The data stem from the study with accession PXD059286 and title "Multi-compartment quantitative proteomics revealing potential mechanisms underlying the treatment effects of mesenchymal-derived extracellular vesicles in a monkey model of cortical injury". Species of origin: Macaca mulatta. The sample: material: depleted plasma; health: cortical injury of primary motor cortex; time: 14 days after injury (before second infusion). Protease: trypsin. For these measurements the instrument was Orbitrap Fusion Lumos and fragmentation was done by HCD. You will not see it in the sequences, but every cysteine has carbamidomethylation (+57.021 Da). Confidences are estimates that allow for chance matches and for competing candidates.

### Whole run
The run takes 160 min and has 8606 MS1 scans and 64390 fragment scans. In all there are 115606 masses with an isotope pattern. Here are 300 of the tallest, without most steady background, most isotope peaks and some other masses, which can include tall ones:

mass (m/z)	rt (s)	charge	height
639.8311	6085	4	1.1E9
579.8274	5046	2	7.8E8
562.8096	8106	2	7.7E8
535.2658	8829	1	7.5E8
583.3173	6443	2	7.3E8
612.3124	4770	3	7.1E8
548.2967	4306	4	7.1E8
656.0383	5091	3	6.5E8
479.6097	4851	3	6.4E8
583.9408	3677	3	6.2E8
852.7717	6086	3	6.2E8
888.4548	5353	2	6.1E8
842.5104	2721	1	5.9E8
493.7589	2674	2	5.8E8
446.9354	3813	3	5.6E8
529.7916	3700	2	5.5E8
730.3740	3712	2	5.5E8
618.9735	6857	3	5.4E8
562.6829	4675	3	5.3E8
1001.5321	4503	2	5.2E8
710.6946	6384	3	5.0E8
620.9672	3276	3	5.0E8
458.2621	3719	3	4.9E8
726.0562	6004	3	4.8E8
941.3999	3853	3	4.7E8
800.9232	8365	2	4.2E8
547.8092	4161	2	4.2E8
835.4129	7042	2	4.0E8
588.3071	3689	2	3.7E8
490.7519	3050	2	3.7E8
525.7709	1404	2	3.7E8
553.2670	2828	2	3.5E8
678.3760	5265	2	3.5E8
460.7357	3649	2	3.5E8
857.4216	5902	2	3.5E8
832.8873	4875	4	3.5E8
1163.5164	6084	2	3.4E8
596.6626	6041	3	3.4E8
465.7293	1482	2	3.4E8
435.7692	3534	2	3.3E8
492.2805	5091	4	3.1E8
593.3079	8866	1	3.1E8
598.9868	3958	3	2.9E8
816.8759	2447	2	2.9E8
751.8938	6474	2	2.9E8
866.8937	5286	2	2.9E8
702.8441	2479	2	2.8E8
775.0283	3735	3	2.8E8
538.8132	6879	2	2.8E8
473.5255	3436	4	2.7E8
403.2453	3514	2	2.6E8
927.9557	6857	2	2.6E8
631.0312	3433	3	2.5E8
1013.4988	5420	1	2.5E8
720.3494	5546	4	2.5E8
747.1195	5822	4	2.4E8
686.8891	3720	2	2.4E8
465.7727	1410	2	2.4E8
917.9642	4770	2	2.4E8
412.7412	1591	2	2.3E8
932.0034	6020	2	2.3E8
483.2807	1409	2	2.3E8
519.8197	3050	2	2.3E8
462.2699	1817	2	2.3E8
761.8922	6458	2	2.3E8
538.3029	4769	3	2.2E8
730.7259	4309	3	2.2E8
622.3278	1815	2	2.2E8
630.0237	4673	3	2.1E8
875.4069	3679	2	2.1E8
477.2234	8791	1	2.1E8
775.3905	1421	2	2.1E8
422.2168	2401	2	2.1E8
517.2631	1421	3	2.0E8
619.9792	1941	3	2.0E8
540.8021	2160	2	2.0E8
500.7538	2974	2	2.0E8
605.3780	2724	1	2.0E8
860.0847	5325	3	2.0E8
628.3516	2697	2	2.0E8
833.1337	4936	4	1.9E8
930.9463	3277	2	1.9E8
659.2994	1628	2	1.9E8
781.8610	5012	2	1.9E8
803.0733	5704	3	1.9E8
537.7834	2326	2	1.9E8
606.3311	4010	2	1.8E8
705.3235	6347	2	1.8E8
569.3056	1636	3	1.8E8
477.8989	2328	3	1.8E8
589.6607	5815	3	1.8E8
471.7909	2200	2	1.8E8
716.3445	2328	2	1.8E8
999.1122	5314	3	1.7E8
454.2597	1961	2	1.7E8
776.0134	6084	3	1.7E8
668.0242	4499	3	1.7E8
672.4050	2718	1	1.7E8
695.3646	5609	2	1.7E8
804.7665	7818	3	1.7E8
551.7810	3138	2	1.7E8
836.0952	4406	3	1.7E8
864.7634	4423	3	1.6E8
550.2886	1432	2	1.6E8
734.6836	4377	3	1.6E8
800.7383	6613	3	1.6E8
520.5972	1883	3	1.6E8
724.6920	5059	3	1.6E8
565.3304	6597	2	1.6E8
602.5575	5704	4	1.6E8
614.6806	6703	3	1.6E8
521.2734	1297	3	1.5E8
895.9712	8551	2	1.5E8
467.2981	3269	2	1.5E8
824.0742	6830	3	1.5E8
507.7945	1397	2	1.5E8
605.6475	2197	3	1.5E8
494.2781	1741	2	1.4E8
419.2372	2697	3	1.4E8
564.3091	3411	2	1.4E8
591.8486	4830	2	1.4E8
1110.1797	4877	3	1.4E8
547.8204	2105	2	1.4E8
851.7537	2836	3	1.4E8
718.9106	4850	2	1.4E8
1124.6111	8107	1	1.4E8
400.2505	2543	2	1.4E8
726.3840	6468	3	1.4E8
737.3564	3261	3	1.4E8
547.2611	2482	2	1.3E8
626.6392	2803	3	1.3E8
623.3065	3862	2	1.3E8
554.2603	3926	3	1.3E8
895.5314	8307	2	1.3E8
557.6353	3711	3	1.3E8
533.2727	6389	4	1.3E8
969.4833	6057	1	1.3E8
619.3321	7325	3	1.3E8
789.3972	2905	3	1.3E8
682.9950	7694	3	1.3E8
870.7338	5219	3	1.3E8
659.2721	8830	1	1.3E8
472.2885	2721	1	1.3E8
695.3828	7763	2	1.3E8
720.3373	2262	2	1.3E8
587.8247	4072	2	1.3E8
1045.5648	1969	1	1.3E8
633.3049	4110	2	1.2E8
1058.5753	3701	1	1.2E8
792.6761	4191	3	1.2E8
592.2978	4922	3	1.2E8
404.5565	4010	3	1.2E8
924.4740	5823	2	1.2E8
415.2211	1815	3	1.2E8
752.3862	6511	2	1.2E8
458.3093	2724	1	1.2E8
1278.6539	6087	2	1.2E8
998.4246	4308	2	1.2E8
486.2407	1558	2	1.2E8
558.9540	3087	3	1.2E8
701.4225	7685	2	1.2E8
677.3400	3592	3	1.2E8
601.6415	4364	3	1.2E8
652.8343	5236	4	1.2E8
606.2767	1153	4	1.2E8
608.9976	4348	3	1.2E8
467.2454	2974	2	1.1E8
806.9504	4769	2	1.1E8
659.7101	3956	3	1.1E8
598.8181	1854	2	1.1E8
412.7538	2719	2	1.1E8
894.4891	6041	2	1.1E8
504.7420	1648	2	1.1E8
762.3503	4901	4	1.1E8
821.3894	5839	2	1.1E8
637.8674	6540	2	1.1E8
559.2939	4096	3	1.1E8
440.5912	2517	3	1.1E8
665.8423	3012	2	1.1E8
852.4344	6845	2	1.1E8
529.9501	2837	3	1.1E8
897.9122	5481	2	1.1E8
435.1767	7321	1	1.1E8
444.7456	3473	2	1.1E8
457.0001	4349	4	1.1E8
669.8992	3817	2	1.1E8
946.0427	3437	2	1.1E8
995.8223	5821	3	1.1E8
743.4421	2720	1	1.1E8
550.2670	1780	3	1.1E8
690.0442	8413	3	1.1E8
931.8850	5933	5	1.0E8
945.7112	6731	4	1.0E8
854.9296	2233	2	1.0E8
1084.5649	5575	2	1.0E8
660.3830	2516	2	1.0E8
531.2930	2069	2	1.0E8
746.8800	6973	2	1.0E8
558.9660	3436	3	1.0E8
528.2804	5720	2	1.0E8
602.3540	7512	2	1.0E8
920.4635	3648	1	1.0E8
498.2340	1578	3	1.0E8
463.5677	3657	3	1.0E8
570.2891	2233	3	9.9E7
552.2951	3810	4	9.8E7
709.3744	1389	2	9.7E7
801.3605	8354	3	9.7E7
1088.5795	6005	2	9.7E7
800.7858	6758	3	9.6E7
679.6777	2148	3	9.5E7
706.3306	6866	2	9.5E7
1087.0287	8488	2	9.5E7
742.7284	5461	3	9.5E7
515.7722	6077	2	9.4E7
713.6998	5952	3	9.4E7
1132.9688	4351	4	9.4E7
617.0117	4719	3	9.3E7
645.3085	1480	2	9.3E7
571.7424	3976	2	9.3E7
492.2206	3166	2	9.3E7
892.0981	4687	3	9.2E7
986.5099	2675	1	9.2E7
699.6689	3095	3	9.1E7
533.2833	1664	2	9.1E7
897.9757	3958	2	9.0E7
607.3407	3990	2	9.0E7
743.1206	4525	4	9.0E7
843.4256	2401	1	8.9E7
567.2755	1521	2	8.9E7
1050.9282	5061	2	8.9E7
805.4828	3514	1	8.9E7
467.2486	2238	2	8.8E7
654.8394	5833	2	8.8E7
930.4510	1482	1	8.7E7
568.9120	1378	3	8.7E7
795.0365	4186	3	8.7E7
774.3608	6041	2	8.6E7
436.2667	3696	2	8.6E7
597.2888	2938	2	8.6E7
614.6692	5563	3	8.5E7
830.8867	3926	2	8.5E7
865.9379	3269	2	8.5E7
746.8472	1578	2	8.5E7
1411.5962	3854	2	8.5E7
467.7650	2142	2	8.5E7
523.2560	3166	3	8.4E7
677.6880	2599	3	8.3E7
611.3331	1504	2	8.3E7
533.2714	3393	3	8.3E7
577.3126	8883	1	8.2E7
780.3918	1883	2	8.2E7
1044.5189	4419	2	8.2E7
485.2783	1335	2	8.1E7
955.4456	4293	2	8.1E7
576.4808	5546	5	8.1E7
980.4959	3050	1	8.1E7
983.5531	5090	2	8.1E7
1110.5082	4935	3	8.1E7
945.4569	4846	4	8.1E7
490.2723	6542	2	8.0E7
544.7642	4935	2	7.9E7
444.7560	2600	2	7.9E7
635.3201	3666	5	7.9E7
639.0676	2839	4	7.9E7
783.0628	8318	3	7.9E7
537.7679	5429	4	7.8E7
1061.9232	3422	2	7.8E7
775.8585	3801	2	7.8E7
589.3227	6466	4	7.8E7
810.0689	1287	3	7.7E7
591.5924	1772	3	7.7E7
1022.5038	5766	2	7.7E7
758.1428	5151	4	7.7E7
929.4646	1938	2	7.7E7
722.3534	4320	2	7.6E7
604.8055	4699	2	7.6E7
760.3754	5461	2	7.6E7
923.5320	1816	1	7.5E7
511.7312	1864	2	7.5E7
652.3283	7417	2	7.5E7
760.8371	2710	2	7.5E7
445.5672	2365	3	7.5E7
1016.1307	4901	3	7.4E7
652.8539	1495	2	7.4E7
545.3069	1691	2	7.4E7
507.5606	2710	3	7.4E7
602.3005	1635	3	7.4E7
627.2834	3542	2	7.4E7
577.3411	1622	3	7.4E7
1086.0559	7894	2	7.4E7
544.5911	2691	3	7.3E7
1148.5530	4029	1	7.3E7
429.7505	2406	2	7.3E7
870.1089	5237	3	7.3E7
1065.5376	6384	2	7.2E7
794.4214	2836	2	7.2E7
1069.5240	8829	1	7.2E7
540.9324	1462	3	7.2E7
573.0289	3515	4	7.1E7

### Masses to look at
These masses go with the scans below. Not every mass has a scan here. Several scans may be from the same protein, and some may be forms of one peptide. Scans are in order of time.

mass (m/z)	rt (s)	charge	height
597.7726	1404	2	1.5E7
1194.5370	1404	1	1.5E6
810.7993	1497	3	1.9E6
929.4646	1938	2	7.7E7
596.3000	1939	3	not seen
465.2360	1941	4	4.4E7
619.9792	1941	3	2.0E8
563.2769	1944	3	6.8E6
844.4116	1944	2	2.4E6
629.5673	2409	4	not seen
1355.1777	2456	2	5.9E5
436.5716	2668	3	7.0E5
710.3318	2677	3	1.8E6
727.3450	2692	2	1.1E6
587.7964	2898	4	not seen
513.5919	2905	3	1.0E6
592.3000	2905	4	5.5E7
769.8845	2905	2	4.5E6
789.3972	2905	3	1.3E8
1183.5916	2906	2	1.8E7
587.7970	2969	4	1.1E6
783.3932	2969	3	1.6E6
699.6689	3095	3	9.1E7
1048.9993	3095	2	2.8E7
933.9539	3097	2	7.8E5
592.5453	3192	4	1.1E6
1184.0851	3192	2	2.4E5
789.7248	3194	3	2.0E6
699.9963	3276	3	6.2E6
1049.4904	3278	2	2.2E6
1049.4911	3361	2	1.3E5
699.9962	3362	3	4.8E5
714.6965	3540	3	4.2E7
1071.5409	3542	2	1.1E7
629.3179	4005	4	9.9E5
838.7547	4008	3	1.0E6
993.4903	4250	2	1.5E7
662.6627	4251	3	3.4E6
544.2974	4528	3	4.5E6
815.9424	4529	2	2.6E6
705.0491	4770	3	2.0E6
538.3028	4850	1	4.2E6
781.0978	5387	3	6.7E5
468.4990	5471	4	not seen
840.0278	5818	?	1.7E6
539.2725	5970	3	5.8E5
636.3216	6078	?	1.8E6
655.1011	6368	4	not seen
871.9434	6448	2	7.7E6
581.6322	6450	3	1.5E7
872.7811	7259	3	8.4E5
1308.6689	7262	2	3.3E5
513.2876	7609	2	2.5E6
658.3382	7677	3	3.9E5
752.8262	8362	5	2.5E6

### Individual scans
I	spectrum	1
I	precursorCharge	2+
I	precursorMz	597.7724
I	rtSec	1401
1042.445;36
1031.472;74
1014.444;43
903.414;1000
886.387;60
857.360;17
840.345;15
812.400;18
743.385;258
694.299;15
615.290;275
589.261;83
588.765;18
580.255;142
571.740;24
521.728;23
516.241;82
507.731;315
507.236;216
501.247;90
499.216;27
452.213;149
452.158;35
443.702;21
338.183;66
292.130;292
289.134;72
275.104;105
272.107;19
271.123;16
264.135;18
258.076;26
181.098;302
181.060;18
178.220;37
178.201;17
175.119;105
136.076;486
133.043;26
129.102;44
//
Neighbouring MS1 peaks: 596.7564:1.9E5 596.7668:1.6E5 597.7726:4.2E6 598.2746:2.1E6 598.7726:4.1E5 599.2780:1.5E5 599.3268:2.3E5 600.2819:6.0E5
Rank 1: YQCKNYYR
ID confidence: firm, 99%
Ion assignments:
y6 903.414
immonium Y 136.076
y7-NH3(2+) 507.731
b2 292.130
y4 615.290
y5 743.385
y6(2+) 452.213
b4 580.255
y1 175.119
b2-NH3 275.104
y3 501.247
prec-NH3(2+) 589.261
y7(2+) 516.241
y7 1031.472
internal CK 289.134
y2 338.183
y6-NH3 886.387
y7-NH3 1014.444
b3 452.158
immonium C(cam) 133.043
y6-NH3(2+) 443.702
prec-H2O(2+) 588.765
a2 264.135
b6 857.360
b5 694.299

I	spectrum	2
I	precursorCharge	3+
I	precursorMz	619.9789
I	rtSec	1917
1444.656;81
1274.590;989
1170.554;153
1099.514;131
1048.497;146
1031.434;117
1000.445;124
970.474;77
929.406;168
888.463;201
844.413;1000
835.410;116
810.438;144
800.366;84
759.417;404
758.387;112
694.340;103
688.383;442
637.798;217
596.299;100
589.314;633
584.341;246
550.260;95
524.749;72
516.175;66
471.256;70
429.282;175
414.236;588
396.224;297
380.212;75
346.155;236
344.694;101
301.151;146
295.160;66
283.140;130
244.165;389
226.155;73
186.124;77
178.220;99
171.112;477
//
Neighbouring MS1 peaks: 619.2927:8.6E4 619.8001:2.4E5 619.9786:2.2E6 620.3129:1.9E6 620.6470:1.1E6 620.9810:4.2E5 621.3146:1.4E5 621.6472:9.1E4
Rank 1: AVGDKLPECEAVCGKPK
ID confidence: firm, 99%
Ion assignments:
y15(2+) 844.413
y11 1274.590
y5 589.314
internal GDKL 414.236
b2 171.112
y6 688.383
y7 759.417
y2 244.165
b6 584.341
internal CGK 346.155
y11(2+) 637.798
y8 888.463
y4 429.282
b11 1170.554
y9 1048.497
internal GDK 301.151
b8 810.438
b10 1099.514
y15-H2O(2+) 835.410
y13(2+) 758.387
y12(2+) 694.340
y6(2+) 344.694
y16(3+) 596.299
b10(2+) 550.260
b9 970.474
internal GK 186.124
y7(2+) 380.212
y2-H2O 226.155
y9(2+) 524.749
b5 471.256
internal PECE 516.175
y5(2+) 295.160

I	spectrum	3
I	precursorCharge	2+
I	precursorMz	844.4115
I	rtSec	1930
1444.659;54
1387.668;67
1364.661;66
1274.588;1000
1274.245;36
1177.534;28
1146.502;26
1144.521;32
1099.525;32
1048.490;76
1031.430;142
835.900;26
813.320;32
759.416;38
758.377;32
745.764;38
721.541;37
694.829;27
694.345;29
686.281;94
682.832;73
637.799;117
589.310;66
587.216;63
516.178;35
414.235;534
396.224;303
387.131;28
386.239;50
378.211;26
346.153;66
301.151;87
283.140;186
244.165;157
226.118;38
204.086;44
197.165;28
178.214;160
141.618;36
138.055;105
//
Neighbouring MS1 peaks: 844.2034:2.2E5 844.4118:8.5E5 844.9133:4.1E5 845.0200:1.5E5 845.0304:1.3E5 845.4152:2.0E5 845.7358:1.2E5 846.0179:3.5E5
Relative to scan 2, this peptide measures about 170.11 Da lighter. Recurring here: scan 2's y2, y5, y7, y9, y11, y11(2+), y12(2+) and y13(2+). Shifted by that mass: scan 2's b5 to 301.151 (b3 here), b6 to 414.235 (b4 here).
Rank 1: GDKLPECEAVCGKPK
ID confidence: firm, 99%
Ion assignments:
y11 1274.588
b4 414.235
b4-H2O 396.224
b3-H2O 283.140
y2 244.165
y11(2+) 637.799
internal PECEAV 686.281
b3 301.151
y9 1048.490
y12 1387.668
internal CGK 346.153
y5 589.310
internal PECEA 587.216
b13 1444.659
a4 386.239
y7 759.416
internal PECE 516.178
b10 1099.525
y13(2+) 758.377
y12(2+) 694.345
internal PEC 387.131
y10 1177.534
prec-NH3(2+) 835.900

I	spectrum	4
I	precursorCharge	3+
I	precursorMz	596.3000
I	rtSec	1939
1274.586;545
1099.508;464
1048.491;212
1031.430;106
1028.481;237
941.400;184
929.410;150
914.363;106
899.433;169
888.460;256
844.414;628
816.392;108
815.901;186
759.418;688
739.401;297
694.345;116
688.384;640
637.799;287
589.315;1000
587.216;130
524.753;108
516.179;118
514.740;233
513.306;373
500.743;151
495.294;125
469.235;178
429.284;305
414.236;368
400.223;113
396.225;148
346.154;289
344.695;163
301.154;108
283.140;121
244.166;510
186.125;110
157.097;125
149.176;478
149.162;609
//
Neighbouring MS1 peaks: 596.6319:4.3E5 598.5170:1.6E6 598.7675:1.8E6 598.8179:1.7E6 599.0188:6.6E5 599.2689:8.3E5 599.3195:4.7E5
Relative to scan 2, this peptide measures about 71.04 Da lighter. Recurring here: scan 2's y7, y8, y9, y9(2+), y11, y11(2+), y12(2+) and y15(2+). Moved by the same mass: scan 2's b5 to 400.223 (b4 here), b6 to 513.306 (b5 here), b8 to 739.401 (b7 here), b9 to 899.433 (b8 here), b10 to 1028.481 (b9 here).
Rank 1: VGDKLPECEAVCGKPK
ID confidence: firm, 99%
Ion assignments:
y5 589.315
y7 759.418
y6 688.384
y15(2+) 844.414
y11 1274.586
y2 244.166
b10 1099.508
b5 513.306
internal GDKL 414.236
y4 429.284
b7 739.401
internal CGK 346.154
y11(2+) 637.799
y8 888.460
b9 1028.481
b9(2+) 514.740
y9 1048.491
y14(2+) 815.901
b8 899.433
y6(2+) 344.695
internal PECEA 587.216
b2 157.097
b5-H2O 495.294
internal PECE 516.179
y12(2+) 694.345
b4 400.223
internal GK 186.125
internal GDK 301.154
y9(2+) 524.753

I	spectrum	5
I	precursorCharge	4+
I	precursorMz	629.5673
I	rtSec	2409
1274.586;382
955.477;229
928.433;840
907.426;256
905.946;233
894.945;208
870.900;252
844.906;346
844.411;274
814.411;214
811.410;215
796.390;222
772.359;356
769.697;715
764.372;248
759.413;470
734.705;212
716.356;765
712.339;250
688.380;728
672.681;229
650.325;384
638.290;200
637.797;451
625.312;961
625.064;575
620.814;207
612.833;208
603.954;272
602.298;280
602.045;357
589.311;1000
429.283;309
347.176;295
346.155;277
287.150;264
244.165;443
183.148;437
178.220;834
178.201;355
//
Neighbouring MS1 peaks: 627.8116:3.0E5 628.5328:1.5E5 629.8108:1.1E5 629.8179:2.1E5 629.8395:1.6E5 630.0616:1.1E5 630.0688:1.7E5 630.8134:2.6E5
Compared with scan 2, this peptide measures about 657.33 Da heavier. The peaks in common include scan 2's y2, y4, y5, y6, y7, y11, y11(2+) and y15(2+).
Rank 1: QWTNKAVGDKLPECEAVCGKPK
ID confidence: good, 90%
Ion assignments:
y5 589.311
prec-NH3(4+) 625.312
y6 688.380
prec-H2O(4+) 625.064
y7 759.413
y11(2+) 637.797
y2 244.165
y11 1274.586
y15(2+) iso1 844.906
y4 429.283
internal CGK 346.155
y15(2+) 844.411
a2 287.150
b6-NH3 712.339
y21(3+) 796.390
b7-NH3 811.410

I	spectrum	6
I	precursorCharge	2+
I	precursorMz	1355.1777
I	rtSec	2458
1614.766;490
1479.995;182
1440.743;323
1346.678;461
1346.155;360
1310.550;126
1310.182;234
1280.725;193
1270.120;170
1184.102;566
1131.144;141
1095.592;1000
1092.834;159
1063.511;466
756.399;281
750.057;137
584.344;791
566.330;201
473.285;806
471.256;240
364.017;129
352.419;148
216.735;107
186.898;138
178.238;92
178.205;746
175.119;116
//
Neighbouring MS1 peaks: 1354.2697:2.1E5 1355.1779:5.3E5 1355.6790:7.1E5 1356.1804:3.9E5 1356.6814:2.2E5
Relative to scan 2, the neutral mass is about 851.43 Da heavier. The peaks in common include that scan's b5 and b6. Shifted by that mass, divided by the ion's charge: that scan's y2 to 1095.592 (y10 here), y5 to 1440.743 (y13 here), y11(2+) to 1063.511 (y19(2+) here), y13(2+) to 1184.102 (y21(2+) here), y15(2+) to 1270.120 (y23(2+) here).
Rank 1: AVGDKLPECEAVCGKPKNPADAVQR
ID confidence: good, 90%
Ion assignments:
y10 1095.592
y4 473.285
b6 584.344
y21(2+) 1184.102
b15 1614.766
y19(2+) 1063.511
prec-NH3(2+) 1346.678
y13 1440.743
y7 756.399
b5 471.256
b6-H2O 566.330
y23(2+) 1270.120
y1 175.119

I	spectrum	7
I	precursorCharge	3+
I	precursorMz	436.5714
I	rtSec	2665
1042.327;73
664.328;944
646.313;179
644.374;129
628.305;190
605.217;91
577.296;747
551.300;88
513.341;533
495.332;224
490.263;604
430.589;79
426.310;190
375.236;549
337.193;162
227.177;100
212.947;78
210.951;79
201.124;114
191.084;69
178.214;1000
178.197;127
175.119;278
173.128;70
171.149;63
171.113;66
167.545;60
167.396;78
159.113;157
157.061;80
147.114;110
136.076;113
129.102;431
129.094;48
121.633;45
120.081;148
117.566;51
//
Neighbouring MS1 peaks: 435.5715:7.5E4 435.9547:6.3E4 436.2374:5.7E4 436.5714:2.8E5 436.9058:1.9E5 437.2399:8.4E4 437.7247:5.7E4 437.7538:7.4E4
Rank 1: KLIASMSSDSLR
ID confidence: firm, 99%
Ion assignments:
y6 664.328
y5 577.296
y4 490.263
y3 375.236
b5 513.341
y1 175.119
b5-H2O 495.332
b4 426.310
y6-H2O 646.313
internal SL 201.124
internal LI 227.177
internal SL-CO 173.128

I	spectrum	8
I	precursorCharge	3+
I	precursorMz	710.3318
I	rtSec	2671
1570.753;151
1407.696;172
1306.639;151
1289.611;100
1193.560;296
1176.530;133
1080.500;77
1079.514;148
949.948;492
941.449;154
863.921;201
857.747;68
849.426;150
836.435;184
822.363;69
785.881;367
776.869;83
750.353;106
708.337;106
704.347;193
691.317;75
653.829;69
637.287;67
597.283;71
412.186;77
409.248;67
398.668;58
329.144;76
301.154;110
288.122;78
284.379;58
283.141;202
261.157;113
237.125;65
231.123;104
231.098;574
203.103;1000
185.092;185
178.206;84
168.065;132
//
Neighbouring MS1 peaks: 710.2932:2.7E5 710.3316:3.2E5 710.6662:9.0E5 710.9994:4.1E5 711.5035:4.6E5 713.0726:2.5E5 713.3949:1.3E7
Rank 1: TEGDGVYTLNNEKQW(+31.99)TNK
ID confidence: good, 85%
Ion assignments:
a2 203.103
b2 231.098
y16(2+) 949.948
y12(2+) 785.881
y9 1193.560
y14(2+) 863.921
y11(2+) 704.347
y6 836.435
y11 1407.696
y16-NH3(2+) 941.449
y10 1306.639
y12 1570.753
y8 1079.514
y9-NH3 1176.530
y2 261.157
y5 708.337
y10-NH3 1289.611
y12-H2O(2+) 776.869
b3 288.122
y5-NH3 691.317
y9(2+) 597.283
y10(2+) 653.829

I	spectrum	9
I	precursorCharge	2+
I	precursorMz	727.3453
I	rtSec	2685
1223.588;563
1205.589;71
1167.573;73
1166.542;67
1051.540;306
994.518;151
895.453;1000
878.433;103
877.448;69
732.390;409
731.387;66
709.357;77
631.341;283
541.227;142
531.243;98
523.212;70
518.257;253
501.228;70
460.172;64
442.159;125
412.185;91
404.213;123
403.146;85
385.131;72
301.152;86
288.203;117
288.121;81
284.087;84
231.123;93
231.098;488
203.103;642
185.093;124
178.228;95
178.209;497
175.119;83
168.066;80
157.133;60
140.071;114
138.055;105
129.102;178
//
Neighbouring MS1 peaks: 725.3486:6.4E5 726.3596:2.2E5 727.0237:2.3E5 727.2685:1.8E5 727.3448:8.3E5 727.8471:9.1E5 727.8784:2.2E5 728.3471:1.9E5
Compared with scan 8, this peptide measures about 675.30 Da lighter. Recurring here: scan 8's b2 and b3. Shifted by that mass: that scan's y8 to 404.213 (y3 here), y9 to 518.257 (y4 here), y10 to 631.341 (y5 here), y11 to 732.390 (y6 here), y12 to 895.453 (y7 here).
Rank 1: TEGDGVYTLNNE(+14.02)K
ID confidence: good, 85%
Ion assignments:
y7 895.453
a2 203.103
y11 1223.588
b2 231.098
y6 732.390
y9 1051.540
y5 631.341
y4 518.257
y1-H2O 129.102
y8 994.518
b6-H2O 541.227
b5-H2O 442.159
y3 404.213
y7-NH3 878.433
b4 403.146
b3 288.121
b4-H2O 385.131
y11-H2O 1205.589
y4-NH3 501.228
y7-H2O 877.448
b5 460.172

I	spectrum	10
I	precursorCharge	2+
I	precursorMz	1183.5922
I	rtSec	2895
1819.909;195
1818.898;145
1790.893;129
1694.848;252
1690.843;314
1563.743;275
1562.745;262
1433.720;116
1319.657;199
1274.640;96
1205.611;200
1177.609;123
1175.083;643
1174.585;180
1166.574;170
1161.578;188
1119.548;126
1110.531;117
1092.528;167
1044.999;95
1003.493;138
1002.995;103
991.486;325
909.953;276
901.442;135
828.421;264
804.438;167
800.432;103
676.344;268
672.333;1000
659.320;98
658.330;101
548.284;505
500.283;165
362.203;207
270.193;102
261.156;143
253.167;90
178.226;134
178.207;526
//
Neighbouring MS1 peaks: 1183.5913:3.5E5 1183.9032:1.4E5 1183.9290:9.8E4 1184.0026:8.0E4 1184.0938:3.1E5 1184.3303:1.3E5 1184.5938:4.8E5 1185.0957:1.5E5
Rank 1: LRTEGDGVYTLNNEKQWTNK
ID confidence: firm, 99%
Ion assignments:
b6 672.333
prec-NH3(2+) 1175.083
y4 548.284
b9 991.486
b15 1690.843
b16(2+) 909.953
b14 iso1 1563.743
y5 676.344
b8 828.421
b14 1562.745
y14 1694.848
y3 362.203
b11 1205.611
b12 1319.657
b16 iso1 1819.909
y9 1161.578
prec-H2O(2+) 1174.585
b10 1092.528
y6 804.438
b4 500.283
b16 1818.898
y2 261.156
b17(2+) iso1 1003.493
b16-NH3(2+) 901.442
a16 1790.893
b19(2+) 1110.531
a8 800.432
b17(2+) 1002.995
b2 270.193
y5-H2O 658.330
y5-NH3 659.320
y10 1274.640
b18-NH3(2+) 1044.999
b2-NH3 253.167

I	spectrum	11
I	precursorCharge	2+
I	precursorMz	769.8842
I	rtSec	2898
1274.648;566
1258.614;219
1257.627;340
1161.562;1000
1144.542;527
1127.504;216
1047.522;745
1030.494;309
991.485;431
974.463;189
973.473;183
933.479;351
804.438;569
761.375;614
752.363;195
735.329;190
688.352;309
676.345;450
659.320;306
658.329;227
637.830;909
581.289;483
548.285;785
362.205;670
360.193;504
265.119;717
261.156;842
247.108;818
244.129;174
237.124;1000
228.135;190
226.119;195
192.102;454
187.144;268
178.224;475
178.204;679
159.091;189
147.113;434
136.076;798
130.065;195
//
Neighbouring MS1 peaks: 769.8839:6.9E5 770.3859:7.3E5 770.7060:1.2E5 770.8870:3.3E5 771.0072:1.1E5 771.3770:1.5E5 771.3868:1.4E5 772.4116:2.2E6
Compared with scan 10, the neutral mass is about 827.42 Da lighter. The two peak together, so the shorter may have broken off the longer in the ion source. Shared peaks include scan 10's y2, y3, y4, y5, y6, y9 and y10. Shifted by that mass: scan 10's b10 to 265.119 (b2 here), b14 to 735.329 (b6 here), b16 to 991.485 (b8 here).
Rank 1: YTLNNEKQWTNK
ID confidence: firm, 99%
Ion assignments:
a2 237.124
y9 1161.562
y10(2+) 637.830
y2 261.156
b2-H2O 247.108
immonium Y 136.076
y4 548.285
y8 1047.522
b2 265.119
y3 362.205
prec-NH3(2+) 761.375
y6 804.438
y10 1274.648
y9-NH3 1144.542
b3-H2O 360.193
y9(2+) 581.289
y5 676.345
y1 147.113
b8 991.485
y7 933.479
y10-NH3 1257.627
y8-NH3 1030.494
y11(2+) 688.352
y5-NH3 659.320
y5-H2O 658.329
internal LN 228.135
b6 735.329
immonium W 159.091
b8-NH3 974.463
b8-H2O 973.473
y2-NH3 244.129

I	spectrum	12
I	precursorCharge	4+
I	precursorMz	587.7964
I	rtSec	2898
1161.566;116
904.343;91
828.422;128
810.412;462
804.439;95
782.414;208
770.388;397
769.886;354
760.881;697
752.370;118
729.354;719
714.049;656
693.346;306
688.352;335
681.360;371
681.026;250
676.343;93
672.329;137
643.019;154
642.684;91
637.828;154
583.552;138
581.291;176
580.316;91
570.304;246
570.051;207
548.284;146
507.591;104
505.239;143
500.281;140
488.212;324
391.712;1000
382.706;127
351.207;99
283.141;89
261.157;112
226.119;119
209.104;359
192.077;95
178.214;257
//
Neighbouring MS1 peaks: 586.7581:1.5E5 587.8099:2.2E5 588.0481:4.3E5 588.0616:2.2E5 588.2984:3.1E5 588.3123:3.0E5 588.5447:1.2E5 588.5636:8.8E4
Rank 1: none found

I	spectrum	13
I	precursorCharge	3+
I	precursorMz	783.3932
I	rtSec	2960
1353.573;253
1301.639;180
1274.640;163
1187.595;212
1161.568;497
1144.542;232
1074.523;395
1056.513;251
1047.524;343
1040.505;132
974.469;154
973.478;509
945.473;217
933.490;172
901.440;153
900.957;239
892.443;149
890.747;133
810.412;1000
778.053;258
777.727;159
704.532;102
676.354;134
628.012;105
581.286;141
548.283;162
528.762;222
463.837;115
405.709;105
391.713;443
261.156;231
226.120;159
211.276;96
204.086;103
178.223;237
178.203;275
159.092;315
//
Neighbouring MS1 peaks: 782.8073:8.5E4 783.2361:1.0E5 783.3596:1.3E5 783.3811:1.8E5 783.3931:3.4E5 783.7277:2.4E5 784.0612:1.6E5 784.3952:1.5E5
Rank 1: LRT(-18.01)EGDGVYTLNNEKQWTNK
ID confidence: speculative, 15%
Alternatives: LRTEGD(-18.01)GVYTLNNEKQWTNK [speculative, 15%]; LRTE(-18.01)GDGVYTLNNEKQWTNK [speculative, 5%]
These differ only in where the modification sits.
Ion assignments (best match):
b8 810.412
b9 973.478
y9 1161.568
b10 1074.523
y8 1047.524
immonium W 159.092
b10-H2O 1056.513
b16(2+) 900.957
y9-NH3 1144.542
y2 261.156
b10-H2O(2+) 528.762
b11 1187.595
b12 1301.639
y7 933.490
y10 1274.640
y4 548.283
prec-NH3(3+) 777.727
b16-NH3(2+) 892.443
y9(2+) 581.286
b8(2+) 405.709

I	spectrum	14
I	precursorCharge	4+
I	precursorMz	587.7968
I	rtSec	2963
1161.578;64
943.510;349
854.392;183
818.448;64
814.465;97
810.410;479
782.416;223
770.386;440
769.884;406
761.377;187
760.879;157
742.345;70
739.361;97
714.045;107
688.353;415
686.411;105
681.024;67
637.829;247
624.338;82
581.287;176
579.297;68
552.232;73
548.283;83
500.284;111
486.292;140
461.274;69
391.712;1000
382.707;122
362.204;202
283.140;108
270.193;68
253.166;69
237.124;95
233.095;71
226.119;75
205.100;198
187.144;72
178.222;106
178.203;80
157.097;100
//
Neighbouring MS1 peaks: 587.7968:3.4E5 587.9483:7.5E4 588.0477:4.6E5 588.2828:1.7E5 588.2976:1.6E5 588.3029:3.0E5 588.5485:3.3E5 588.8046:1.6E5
Rank 1: LRTEGD(-18.01)GVYTLNNEKQWTNK
ID confidence: speculative, 30%
Ion assignments:
b8 810.410
y12(2+) iso1 770.386
y11(2+) 688.353
y12(2+) 769.884
y10(2+) 637.829
a8 782.416
y3 362.204
y12-NH3(2+) 761.377
y9(2+) 581.287
y12-H2O(2+) 760.879
b4 500.284
y4 548.283
b2-NH3 253.166
b2 270.193

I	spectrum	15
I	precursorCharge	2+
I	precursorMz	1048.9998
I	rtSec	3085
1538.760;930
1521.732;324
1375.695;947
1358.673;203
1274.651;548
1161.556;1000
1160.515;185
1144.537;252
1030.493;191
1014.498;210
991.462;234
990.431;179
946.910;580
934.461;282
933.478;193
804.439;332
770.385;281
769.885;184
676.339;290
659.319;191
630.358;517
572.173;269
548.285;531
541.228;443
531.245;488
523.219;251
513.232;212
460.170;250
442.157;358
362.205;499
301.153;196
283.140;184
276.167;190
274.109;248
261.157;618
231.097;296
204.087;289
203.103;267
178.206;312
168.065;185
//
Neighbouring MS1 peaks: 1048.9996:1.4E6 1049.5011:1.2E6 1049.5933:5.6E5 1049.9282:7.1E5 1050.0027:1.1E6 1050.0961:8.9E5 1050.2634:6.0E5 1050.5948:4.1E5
Relative to scan 8, this peptide measures about 31.99 Da lighter. Shared peaks include that scan's b2 and y2. Moved by the same mass: that scan's y5 to 676.339, y6 to 804.439, y9 to 1161.556, y10 to 1274.651, y11 to 1375.695.
Rank 1: TEGDGVYTLNNEKQWTNK
ID confidence: firm, 99%
Ion assignments:
y9 1161.556
y11 1375.695
y12 1538.760
y2 261.157
y10 1274.651
y4 548.285
y3 362.205
b6-H2O 541.228
b5-H2O 442.157
y6 804.439
y12-NH3 1521.732
b2 231.097
y5 676.339
y12(2+) iso1 770.385
a2 203.103
y9-NH3 1144.537
b5 460.170
y11-NH3 1358.673
y7 933.478
y5-NH3 659.319
y8-NH3 1030.493
y12(2+) 769.885

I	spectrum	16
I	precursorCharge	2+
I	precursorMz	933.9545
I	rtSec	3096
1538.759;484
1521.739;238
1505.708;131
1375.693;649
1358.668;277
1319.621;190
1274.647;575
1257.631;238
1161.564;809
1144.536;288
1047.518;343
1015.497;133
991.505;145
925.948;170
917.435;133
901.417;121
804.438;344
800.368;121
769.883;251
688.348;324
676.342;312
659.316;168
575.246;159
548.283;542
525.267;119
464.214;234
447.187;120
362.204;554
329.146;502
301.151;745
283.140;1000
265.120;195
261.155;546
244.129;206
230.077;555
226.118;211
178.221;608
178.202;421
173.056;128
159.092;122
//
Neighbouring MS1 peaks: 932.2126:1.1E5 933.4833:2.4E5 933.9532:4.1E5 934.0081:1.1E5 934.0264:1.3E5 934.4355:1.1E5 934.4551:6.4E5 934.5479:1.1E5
Against scan 15, the neutral mass is about 230.09 Da lighter. The two peak together, so the shorter may have broken off the longer in the ion source. The peaks in common include that scan's y4, y5, y6, y9, y10, y11, y12 and y12(2+). Shifted by that mass: that scan's b5 to 230.077 (b3 here).
Rank 1: GDGVYTLNNEKQWTNK
ID confidence: firm, 99%
Ion assignments:
y9 1161.564
a4 301.151
y11 1375.693
y10 1274.647
b3 230.077
y3 362.204
y2 261.155
y4 548.283
b4 329.146
y12 1538.759
y6 804.438
y8 1047.518
y11(2+) 688.348
y5 676.342
y9-NH3 1144.536
y11-NH3 1358.668
y12(2+) 769.883
y10-NH3 1257.631
y12-NH3 1521.739
y2-NH3 244.129
internal YT 265.120
b12 1319.621
y5-NH3 659.316
b6-H2O 575.246
b13 1505.708
b2 173.056
immonium W 159.092

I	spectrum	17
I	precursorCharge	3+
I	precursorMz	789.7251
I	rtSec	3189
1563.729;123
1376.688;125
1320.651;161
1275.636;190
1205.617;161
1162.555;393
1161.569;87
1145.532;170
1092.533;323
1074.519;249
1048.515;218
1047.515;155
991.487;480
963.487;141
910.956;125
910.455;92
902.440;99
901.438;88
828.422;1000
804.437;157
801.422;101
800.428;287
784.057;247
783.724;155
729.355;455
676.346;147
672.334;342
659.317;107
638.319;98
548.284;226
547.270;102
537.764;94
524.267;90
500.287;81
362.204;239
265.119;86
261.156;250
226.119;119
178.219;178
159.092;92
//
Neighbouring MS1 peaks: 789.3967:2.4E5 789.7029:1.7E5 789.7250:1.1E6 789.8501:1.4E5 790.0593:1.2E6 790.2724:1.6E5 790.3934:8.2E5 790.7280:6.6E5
Against scan 10, this peptide measures about 0.98 Da heavier. Shared peaks include that scan's b9, b10, b11, y2, y3, y4, y5 and y6. Shifted by that mass, divided by the ion's charge: that scan's b12 to 1320.651, b14 to 1563.729, b16(2+) to 910.455, y9 to 1162.555, y10 to 1275.636.
Rank 1: LRTEGDGVYTLN(+0.98)NEKQWTNK
ID confidence: good, 95%
Ion assignments:
b8 828.422
b9 991.487
b7 729.355
y9 1162.555
b6 672.334
b10 1092.533
a8 800.428
y2 261.156
b10-H2O 1074.519
prec-NH3(3+) 784.057
y3 362.204
y4 548.284
y10 1275.636
y9-NH3 1145.532
b11 1205.617
b12 1320.651
y6 804.437
prec-H2O(3+) 783.724
y8 1047.515
y5 676.346
a9 963.487
y11 1376.688
b16(2+) iso1 910.956
b14 1563.729
y5-NH3 659.317
y10(2+) 638.319
b10-H2O(2+) 537.764
immonium W 159.092
b16(2+) 910.455
y8(2+) 524.267
b16-H2O(2+) 901.438
internal YT 265.119
b4 500.287

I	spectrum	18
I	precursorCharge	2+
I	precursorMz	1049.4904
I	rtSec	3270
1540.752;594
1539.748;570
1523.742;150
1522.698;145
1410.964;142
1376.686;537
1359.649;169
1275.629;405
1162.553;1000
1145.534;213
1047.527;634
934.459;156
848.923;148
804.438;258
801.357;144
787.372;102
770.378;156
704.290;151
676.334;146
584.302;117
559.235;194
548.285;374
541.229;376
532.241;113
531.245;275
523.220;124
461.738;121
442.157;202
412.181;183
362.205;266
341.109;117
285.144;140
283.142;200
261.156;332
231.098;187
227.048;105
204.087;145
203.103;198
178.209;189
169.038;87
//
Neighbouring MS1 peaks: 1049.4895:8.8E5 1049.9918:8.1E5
Compared with scan 15, this peptide measures about 0.98 Da heavier. Recurring here: that scan's b2, y2, y3, y4, y5 and y6. Shifted by that mass, divided by the ion's charge: scan 15's y9 to 1162.553, y10 to 1275.629, y11 to 1376.686, y12 to 1539.748, y12(2+) to 770.378.
Rank 1: TEGDGVYTLN(+0.98)NEKQWTNK
ID confidence: firm, 98%
Ion assignments:
y9 1162.553
y8 1047.527
y12 iso1 1540.752
y12 1539.748
y11 1376.686
y10 1275.629
b6-H2O 541.229
y4 548.285
y2 261.156
a6 531.245
y3 362.205
y6 804.438
y9-NH3 1145.534
b5-H2O 442.157
a2 203.103
b6 559.235
b2 231.098
y11-NH3 1359.649
y12(2+) 770.378
y16(2+) 934.459
b7-H2O 704.290
y5 676.334

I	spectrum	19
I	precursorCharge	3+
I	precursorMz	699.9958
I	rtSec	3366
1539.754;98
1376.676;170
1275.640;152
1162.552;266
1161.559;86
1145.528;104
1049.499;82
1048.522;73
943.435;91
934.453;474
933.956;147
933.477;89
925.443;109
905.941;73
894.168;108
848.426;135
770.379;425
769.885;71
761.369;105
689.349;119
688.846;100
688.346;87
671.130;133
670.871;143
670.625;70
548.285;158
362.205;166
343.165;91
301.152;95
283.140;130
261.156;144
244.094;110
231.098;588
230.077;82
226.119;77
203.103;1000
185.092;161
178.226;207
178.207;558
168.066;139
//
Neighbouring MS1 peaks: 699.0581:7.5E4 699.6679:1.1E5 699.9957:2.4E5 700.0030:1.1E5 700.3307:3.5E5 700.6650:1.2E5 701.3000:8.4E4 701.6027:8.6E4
Same neutral mass as scan 18, in a different charge state, but 2 min later. A modification may sit on another residue here, which would move the fragments between the two sites. The peaks in common include that scan's y3, y4, y9, y10, y11, y12, y12(2+) and y16(2+).
Rank 1: TEGDGVYTLNN(+0.98)EKQWTNK
ID confidence: good, 90%
Alternatives: TEGDGVYTLN(+0.98)NEKQWTNK [speculative, 5%]
These differ only in where the modification sits.
Ion assignments (best match):
a2 203.103
b2 231.098
y16(2+) 934.453
y12(2+) 770.379
y9 1162.552
y11 1376.676
y3 362.205
y4 548.285
y10 1275.640
y2 261.156
y14(2+) 848.426
y11(2+) iso1 689.349
y16-H2O(2+) 925.443
y12-H2O(2+) 761.369
y9-NH3 1145.528
y11(2+) 688.846
y12 1539.754
internal LNN(+0.98) 343.165
y7 933.477
internal NN(+0.98) 230.077
prec(2+) 1049.499
y15(2+) 905.941
y8 1048.522

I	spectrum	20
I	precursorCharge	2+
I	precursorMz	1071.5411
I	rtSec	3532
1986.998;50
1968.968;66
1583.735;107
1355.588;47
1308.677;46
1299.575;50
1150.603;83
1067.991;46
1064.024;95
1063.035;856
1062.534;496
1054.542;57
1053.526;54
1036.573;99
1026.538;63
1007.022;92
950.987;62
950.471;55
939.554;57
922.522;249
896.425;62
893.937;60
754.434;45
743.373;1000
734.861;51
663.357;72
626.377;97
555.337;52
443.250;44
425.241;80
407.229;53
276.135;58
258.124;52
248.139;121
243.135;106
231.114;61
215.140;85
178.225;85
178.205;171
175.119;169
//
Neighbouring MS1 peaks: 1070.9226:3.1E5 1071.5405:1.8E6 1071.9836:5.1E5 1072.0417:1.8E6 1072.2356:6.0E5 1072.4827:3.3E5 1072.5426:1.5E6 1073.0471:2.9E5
Rank 1: EILSVDCSANNPAQAQLRR
ID confidence: good, 90%
Ion assignments:
y13(2+) 743.373
prec-NH3(2+) 1063.035
prec-H2O(2+) 1062.534
y8-NH3 922.522
y1 175.119
y14-NH3 1583.735
b2 243.135
y9-NH3 1036.573
y5-NH3 626.377
y18(2+) 1007.022
a2 215.140
y10-NH3 1150.603
b4-H2O 425.241
y12(2+) 663.357
y16(2+) 893.937
y8 939.554
y17(2+) 950.471
y4-NH3 555.337
y13-NH3(2+) 734.861
y12-NH3 1308.677
y6-NH3 754.434
b4 443.250

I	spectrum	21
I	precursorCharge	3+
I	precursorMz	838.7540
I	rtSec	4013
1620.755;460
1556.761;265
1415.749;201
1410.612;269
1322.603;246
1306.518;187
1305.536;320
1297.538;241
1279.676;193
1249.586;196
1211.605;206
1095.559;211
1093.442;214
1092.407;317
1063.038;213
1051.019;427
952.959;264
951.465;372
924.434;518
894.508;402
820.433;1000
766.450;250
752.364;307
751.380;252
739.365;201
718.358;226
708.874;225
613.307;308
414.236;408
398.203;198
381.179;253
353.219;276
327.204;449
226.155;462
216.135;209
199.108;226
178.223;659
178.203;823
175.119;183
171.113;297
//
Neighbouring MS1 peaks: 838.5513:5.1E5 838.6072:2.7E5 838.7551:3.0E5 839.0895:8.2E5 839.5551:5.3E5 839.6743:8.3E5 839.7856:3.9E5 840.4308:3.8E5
Rank 1: TPKSPVGVQPILNEHTFCAGM(+15.99)SK
ID confidence: good, 90%
Ion assignments:
y16(2+) 924.434
y14 1620.755
b3 327.204
y19(2+) 1051.019
b4 414.236
b9 894.508
a2 171.113
internal PVGV 353.219
y12 1410.612
y14-CH4SO 1556.761
y17(2+) 952.959
y3 381.179
b8 766.450
y11 1297.538
b2 199.108
y2-H2O 216.135

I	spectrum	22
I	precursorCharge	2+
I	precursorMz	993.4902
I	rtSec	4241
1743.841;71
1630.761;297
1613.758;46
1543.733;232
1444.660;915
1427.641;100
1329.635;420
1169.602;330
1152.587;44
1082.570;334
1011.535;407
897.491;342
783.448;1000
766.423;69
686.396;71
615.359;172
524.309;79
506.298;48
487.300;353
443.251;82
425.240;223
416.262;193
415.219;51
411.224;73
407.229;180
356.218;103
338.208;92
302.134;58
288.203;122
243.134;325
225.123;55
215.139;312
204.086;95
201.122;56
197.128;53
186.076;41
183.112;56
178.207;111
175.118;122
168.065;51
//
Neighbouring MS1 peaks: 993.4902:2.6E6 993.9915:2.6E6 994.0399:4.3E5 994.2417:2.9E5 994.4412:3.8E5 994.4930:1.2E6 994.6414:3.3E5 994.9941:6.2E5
Compared with scan 20, this peptide measures about 156.10 Da lighter. The peaks in common include scan 20's b2, b4 and y1. Shifted by that mass: that scan's y8 to 783.448 (y7 here).
Rank 1: EILSVDCSANNPAQAQLR
ID confidence: firm, 99%
Ion assignments:
y7 783.448
y13 1444.660
y12 1329.635
y9 1011.535
y4 487.300
y8 897.491
y10 1082.570
y11 1169.602
b2 243.134
a2 215.139
y15 1630.761
y14 1543.733
b4-H2O 425.240
y3 416.262
y5 615.359
y2 288.203
y1 175.118
b3 356.218
y13-NH3 1427.641
b3-H2O 338.208
b4 443.251
b5-H2O 524.309
y16 1743.841
y6 686.396
y7-NH3 766.423
internal SVD 302.134
internal LS-H2O 183.112
internal LS 201.122
b2-H2O 225.123
internal LSVD 415.219

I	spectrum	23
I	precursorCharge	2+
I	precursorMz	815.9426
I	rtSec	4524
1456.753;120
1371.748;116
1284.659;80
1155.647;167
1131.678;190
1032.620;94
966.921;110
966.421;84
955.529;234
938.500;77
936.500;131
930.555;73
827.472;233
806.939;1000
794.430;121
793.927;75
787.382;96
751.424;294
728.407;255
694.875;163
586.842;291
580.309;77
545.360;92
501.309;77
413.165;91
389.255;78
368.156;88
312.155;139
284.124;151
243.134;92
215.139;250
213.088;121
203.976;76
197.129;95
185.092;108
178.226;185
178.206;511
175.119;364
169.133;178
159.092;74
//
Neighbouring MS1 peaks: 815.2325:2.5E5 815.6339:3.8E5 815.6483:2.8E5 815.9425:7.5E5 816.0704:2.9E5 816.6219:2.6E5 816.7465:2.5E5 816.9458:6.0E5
Rank 1: ELSESLQVAERLTR
ID confidence: firm, 99%
Ion assignments:
prec-H2O(2+) 806.939
y1 175.119
y13(2+) 751.424
y10(2+) 586.842
y6-NH3 728.407
a2 215.139
y8-NH3 955.529
y7-NH3 827.472
y10-NH3 1155.647
y12(2+) 694.875
b3-H2O 312.155
b13 1456.753
y12-NH3 1371.748
b7 787.382
y4 545.360
b2 243.134
y3 389.255

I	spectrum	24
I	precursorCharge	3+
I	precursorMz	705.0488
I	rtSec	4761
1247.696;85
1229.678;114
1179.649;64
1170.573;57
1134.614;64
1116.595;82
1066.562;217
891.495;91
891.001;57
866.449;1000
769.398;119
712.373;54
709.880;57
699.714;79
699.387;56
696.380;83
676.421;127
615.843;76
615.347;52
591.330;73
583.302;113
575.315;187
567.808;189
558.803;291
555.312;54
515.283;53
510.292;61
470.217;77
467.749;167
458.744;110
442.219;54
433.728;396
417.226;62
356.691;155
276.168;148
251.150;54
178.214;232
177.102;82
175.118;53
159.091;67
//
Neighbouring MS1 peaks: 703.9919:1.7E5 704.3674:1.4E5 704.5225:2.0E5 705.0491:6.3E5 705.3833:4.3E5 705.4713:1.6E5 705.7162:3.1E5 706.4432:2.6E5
Rank 1: GFQHLLHTISLPGHGLETR
ID confidence: firm, 99%
Ion assignments:
y8 866.449
y8(2+) 433.728
b10-H2O(2+) 558.803
y10 1066.562
b10(2+) 567.808
y5 575.315
b8(2+) 467.749
y6(2+) 356.691
y2 276.168
y7 769.398
b11-H2O 1229.678
b5 583.302
b8-H2O(2+) 458.744
b11 1247.696
b6 696.380
a2 177.102
b10-H2O 1116.595
b4 470.217
b11-NH3(2+) 615.843
y11 1179.649
b10 1134.614
b7(2+) 417.226
y16(2+) 891.001
y6 712.373
internal HL 251.150
a4 442.219
y1 175.118
b9-H2O(2+) 515.283
b11-H2O(2+) 615.347

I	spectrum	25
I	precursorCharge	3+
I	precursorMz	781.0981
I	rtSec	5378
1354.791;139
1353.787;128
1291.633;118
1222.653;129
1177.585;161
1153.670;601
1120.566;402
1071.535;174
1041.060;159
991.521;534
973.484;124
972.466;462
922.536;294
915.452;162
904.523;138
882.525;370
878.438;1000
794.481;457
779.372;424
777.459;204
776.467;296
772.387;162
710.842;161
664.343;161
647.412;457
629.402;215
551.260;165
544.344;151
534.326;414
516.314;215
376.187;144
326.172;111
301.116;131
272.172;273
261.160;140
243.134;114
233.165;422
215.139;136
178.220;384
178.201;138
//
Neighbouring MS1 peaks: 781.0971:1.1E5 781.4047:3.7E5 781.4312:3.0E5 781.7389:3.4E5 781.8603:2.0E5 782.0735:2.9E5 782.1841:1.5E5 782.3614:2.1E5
Rank 1: LFDSDPITVTVPVEVSRKNPK
ID confidence: good, 90%
Ion assignments:
y10 1153.670
a2 233.165
y16(2+) 882.525
y14(2+) 777.459
b10-H2O 1071.535
y19(2+) 1041.060
b3 376.187
b2 261.160
y12 iso1 1354.791
y12 1353.787
internal DPI 326.172

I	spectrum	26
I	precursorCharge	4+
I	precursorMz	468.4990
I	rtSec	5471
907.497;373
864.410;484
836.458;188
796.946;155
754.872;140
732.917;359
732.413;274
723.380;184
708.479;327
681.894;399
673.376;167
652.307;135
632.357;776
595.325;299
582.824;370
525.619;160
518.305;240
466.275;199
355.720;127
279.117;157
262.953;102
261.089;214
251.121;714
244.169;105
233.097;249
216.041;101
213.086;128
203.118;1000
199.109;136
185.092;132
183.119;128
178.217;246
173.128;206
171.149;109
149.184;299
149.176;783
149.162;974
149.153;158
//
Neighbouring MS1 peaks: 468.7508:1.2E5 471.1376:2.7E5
Rank 1: FMETVVEKALQEYRK
ID confidence: firm, 99%
Ion assignments:
y10(2+) 632.357
a2 251.121
y11(2+) 681.894
y7 907.497
y9(2+) 582.824
y12(2+) iso1 732.917
y4 595.325
y12(2+) 732.413
internal ME-CO 233.097
y8(2+) 518.305
internal ME 261.089
y3 466.275
y6 836.458
y5 723.380
y11-NH3(2+) 673.376
b2 279.117
y13(2+) 796.946
y4(3+) 199.109

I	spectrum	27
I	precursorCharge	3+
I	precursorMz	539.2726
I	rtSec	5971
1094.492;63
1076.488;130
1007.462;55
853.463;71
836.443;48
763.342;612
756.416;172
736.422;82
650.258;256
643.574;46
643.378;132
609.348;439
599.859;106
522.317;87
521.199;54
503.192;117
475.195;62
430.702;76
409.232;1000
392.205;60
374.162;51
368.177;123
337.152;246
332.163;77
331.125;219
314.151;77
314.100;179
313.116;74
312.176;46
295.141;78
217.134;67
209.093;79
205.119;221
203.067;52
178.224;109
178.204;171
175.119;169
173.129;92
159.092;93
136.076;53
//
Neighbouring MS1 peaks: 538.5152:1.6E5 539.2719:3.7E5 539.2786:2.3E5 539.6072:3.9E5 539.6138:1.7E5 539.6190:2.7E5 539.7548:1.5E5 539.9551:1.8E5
Rank 1: DSYHFLPFSLPHR
ID confidence: firm, 99%
Ion assignments:
y3 409.232
b6 763.342
y5 609.348
b5 650.258
y3(2+) 205.119
y6 756.416
y1 175.119
b9-H2O 1076.488
b4 503.192
y4 522.317
internal PFS-H2O 314.151
internal PFS 332.163
b7(2+) 430.702
y7 853.463
b9 1094.492
a4 475.195
y3-NH3 392.205
b8 1007.462
immonium Y 136.076
b2 203.067
y7-NH3 836.443
y2 312.176

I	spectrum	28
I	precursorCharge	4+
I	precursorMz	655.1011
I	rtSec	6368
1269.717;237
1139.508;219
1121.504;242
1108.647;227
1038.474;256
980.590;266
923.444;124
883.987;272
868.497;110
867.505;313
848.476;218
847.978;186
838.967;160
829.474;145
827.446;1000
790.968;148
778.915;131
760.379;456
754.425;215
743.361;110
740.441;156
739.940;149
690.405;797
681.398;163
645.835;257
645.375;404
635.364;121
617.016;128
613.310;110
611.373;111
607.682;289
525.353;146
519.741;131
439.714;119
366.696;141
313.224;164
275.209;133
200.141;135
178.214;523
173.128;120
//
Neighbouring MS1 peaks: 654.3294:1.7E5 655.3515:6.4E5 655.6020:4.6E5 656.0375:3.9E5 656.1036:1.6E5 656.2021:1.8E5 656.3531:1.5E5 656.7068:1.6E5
Rank 1: LFHTNFYDTVGTIQLINDHVK(+14.02)K
ID confidence: tentative, 40%
Alternatives: LFHTNFYDTVGTIQLIND(+14.02)HVKK [speculative, 25%]
These differ only in where the modification sits.
Ion assignments (best match):
y12(2+) 690.405
b6 760.379
y7 867.505
y8 980.590
b8 1038.474
b9-H2O 1121.504
y9 1108.647
b9 1139.508
y15(2+) iso1 848.476
y6 754.425
y15(2+) 847.978
y12-H2O(2+) 681.398
y15-H2O(2+) 838.967
y13(2+) iso1 740.441
y13(2+) 739.940
y4 525.353
b8(2+) 519.741
b7 923.444
y10(2+) 611.373
b6-NH3 743.361
b5 613.310

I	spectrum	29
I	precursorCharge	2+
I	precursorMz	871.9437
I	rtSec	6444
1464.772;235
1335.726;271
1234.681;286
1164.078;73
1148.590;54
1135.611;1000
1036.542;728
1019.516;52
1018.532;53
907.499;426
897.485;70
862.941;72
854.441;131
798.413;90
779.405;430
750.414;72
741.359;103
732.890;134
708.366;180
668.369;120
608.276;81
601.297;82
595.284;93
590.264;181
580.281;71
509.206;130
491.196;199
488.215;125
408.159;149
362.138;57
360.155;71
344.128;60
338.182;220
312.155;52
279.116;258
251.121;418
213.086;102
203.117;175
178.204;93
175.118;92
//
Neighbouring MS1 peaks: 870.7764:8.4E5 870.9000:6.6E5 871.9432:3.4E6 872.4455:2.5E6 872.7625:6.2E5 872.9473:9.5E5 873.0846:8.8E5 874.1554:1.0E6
Compared with scan 26, the neutral mass is about 128.09 Da lighter. The peaks in common include scan 26's b2. Moved by the same mass, divided by the ion's charge: that scan's y3 to 338.182 (y2 here), y5 to 595.284 (y4 here), y6 to 708.366 (y5 here), y7 to 779.405 (y6 here), y12(2+) to 668.369 (y11(2+) here).
Rank 1: FMETVVEKALQEYR
ID confidence: firm, 99%
Ion assignments:
y9 1135.611
y8 1036.542
y6 779.405
y7 907.499
a2 251.121
y10 1234.681
y11 1335.726
b2 279.116
y12 1464.772
y2 338.182
b4-H2O 491.196
b5-H2O 590.264
y5 708.366
b3 408.159
y12(2+) 732.890
b4 509.206
y11(2+) 668.369
y4 595.284
y1 175.118
y13(2+) 798.413
b5 608.276
prec-H2O(2+) 862.941
a5 580.281
internal MET-H2O 344.128
internal MET 362.138
y8-H2O 1018.532
y8-NH3 1019.516

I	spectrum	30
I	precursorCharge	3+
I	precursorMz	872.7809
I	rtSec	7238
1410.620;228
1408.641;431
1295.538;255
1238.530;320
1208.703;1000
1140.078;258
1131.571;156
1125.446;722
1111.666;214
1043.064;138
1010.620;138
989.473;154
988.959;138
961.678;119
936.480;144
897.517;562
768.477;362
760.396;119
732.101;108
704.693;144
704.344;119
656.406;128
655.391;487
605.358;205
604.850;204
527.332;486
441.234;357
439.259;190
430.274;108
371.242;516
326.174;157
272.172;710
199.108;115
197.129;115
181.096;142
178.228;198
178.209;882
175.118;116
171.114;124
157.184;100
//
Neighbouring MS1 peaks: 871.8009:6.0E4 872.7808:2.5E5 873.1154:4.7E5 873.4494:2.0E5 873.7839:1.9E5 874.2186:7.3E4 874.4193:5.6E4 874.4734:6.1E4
Rank 1: AVPPNNSNAAEDDLPTLELQGVVPR
ID confidence: good, 90%
Ion assignments:
y11 1208.703
y2 272.172
y8 897.517
y3 371.242
y6 655.391
y5 527.332
b14 1408.641
y7 768.477
internal PTLE 441.234
y11(2+) 604.850
internal DLP 326.174
internal PT-H2O 181.096
b2 171.114
y1 175.118
internal VP 197.129
internal PT 199.108

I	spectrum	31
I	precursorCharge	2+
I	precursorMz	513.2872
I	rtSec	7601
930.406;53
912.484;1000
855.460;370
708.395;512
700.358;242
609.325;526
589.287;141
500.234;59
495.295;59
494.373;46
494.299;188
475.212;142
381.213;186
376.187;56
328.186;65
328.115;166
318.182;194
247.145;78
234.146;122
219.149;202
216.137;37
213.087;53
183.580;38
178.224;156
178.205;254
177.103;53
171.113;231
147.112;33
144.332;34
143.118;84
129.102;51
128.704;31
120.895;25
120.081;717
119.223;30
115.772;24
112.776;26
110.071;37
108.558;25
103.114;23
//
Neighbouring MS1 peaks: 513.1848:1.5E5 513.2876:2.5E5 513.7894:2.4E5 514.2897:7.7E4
Rank 1: LGFVDLFSK
ID confidence: firm, 99%
Ion assignments:
y8 912.484
immonium F 120.081
y5 609.325
y6 708.395
y7 855.460
b2 171.113
internal FV-CO 219.149
b3 318.182
y4 494.299
y3 381.213
y2 234.146
a2 143.118
internal FV 247.145
internal VDL 328.186
internal DLF 376.187
y1-H2O 129.102
y2-H2O 216.137
y1 147.112

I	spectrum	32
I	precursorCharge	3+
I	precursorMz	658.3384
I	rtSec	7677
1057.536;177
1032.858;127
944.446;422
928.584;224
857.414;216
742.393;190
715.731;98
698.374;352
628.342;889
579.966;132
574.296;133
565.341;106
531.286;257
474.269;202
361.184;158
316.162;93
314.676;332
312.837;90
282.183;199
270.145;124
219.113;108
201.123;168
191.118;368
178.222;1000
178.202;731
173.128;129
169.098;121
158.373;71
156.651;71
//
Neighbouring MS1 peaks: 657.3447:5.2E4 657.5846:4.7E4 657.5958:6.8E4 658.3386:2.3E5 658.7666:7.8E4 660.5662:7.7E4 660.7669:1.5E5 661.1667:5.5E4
Rank 1: AFPALTSLDLSDNPGLGER
ID confidence: firm, 99%
Ion assignments:
y6 628.342
y9 944.446
a2 191.118
y6(2+) 314.676
y5 531.286
y8 857.414
y4 474.269
internal PAL 282.183
y7 742.393
y10 1057.536
internal SL 201.123
y3 361.184
internal SL-CO 173.128
internal PA 169.098
b2 219.113
b3 316.162

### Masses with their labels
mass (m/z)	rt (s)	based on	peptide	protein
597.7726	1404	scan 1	YQCKNYYR	DHODH
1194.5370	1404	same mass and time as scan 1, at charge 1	YQCKNYYR	DHODH
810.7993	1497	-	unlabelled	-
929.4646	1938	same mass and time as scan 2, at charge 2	AVGDKLPECEAVCGKPK	DHODH
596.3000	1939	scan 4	VGDKLPECEAVCGKPK	DHODH
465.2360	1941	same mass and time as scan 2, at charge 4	AVGDKLPECEAVCGKPK	DHODH
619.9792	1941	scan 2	AVGDKLPECEAVCGKPK	DHODH
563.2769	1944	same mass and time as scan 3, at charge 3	GDKLPECEAVCGKPK	DHODH
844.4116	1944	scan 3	GDKLPECEAVCGKPK	DHODH
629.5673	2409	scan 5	QWTNKAVGDKLPECEAVCGKPK	DHODH
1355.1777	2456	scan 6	AVGDKLPECEAVCGKPKNPADAVQR	DHODH
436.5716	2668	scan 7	KLIASMSSDSLR	F13A1
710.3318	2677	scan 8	TEGDGVYTLNNEKQW(+31.99)TNK	DHODH
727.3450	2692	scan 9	TEGDGVYTLNNE(+14.02)K	DHODH
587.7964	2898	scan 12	unlabelled	-
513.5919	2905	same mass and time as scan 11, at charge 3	YTLNNEKQWTNK	DHODH
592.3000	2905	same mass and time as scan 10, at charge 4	LRTEGDGVYTLNNEKQWTNK	DHODH
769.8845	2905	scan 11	YTLNNEKQWTNK	DHODH
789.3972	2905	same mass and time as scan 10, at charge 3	LRTEGDGVYTLNNEKQWTNK	DHODH
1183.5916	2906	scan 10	LRTEGDGVYTLNNEKQWTNK	DHODH
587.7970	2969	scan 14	LRTEGD(-18.01)GVYTLNNEKQWTNK (only a guess)	DHODH, if the peptide is right
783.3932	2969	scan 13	LRT(-18.01)EGDGVYTLNNEKQWTNK (only a guess)	DHODH, if the peptide is right
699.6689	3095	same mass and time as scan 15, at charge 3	TEGDGVYTLNNEKQWTNK	DHODH
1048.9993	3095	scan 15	TEGDGVYTLNNEKQWTNK	DHODH
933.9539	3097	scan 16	GDGVYTLNNEKQWTNK	DHODH
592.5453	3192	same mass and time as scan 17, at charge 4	LRTEGDGVYTLN(+0.98)NEKQWTNK	DHODH
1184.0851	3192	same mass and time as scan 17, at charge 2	LRTEGDGVYTLN(+0.98)NEKQWTNK	DHODH
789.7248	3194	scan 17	LRTEGDGVYTLN(+0.98)NEKQWTNK	DHODH
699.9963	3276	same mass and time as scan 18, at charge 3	TEGDGVYTLN(+0.98)NEKQWTNK	DHODH
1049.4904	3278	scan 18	TEGDGVYTLN(+0.98)NEKQWTNK	DHODH
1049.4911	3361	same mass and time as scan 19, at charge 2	TEGDGVYTLNN(+0.98)EKQWTNK (site uncertain)	DHODH
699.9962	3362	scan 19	TEGDGVYTLNN(+0.98)EKQWTNK (site uncertain)	DHODH
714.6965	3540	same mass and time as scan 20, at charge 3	EILSVDCSANNPAQAQLRR	CLU
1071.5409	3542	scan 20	EILSVDCSANNPAQAQLRR	CLU
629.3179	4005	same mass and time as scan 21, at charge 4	TPKSPVGVQPILNEHTFCAGM(+15.99)SK	a variant or close relative of DHODH
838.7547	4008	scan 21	TPKSPVGVQPILNEHTFCAGM(+15.99)SK	a variant or close relative of DHODH
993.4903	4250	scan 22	EILSVDCSANNPAQAQLR	CLU
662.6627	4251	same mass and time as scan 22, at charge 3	EILSVDCSANNPAQAQLR	CLU
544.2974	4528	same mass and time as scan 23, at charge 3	ELSESLQVAERLTR	CLU
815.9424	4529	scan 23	ELSESLQVAERLTR	CLU
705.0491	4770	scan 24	GFQHLLHTISLPGHGLETR	SERPINA4
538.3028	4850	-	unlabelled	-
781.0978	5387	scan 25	LFDSDPITVTVPVEVSRKNPK	CLU
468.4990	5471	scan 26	FMETVVEKALQEYRK	CLU
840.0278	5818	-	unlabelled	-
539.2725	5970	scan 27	DSYHFLPFSLPHR	CLU
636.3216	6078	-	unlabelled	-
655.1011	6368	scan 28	LFHTNFYDTVGTIQLINDHVK(+14.02)K (only a guess)	SERPINA4, if the peptide is right
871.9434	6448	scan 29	FMETVVEKALQEYR	CLU
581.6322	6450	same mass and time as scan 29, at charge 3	FMETVVEKALQEYR	CLU
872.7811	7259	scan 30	AVPPNNSNAAEDDLPTLELQGVVPR	F13A1
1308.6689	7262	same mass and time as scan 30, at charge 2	AVPPNNSNAAEDDLPTLELQGVVPR	F13A1
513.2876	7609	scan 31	LGFVDLFSK	SERPINA4
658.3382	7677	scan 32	AFPALTSLDLSDNPGLGER	Monocyte differentiation antigen CD14 (G7MUY7)
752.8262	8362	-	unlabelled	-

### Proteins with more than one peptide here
- Scans 1, 2, 3, 4, 5, 6, 8, 9, 10, 11, 15, 16, 17, 18, 19 and 21: 12 peptides of Haptoglobin (DHODH, F6Z0R5) or of its close relatives. Scans 13 and 14 may belong here too.
- Scans 7 and 30: 2 peptides of Coagulation factor XIII A chain (F13A1, F7D3L5). These scans cover residues 31-55 and 722-733 of its 749 residues.
- Scans 20, 22, 23, 25, 26, 27 and 29: 7 peptides of Clusterin (CLU, A0A5F7ZJ02). These scans cover residues 242-254, 347-379 and 449-484 of its 489 residues.
- Scans 24 and 31: 2 peptides of Serpin family A member 4 (SERPINA4, A0A5F7ZU91). These scans cover residues 120-138 and 336-344 of its 427 residues. Scan 28 may belong here too.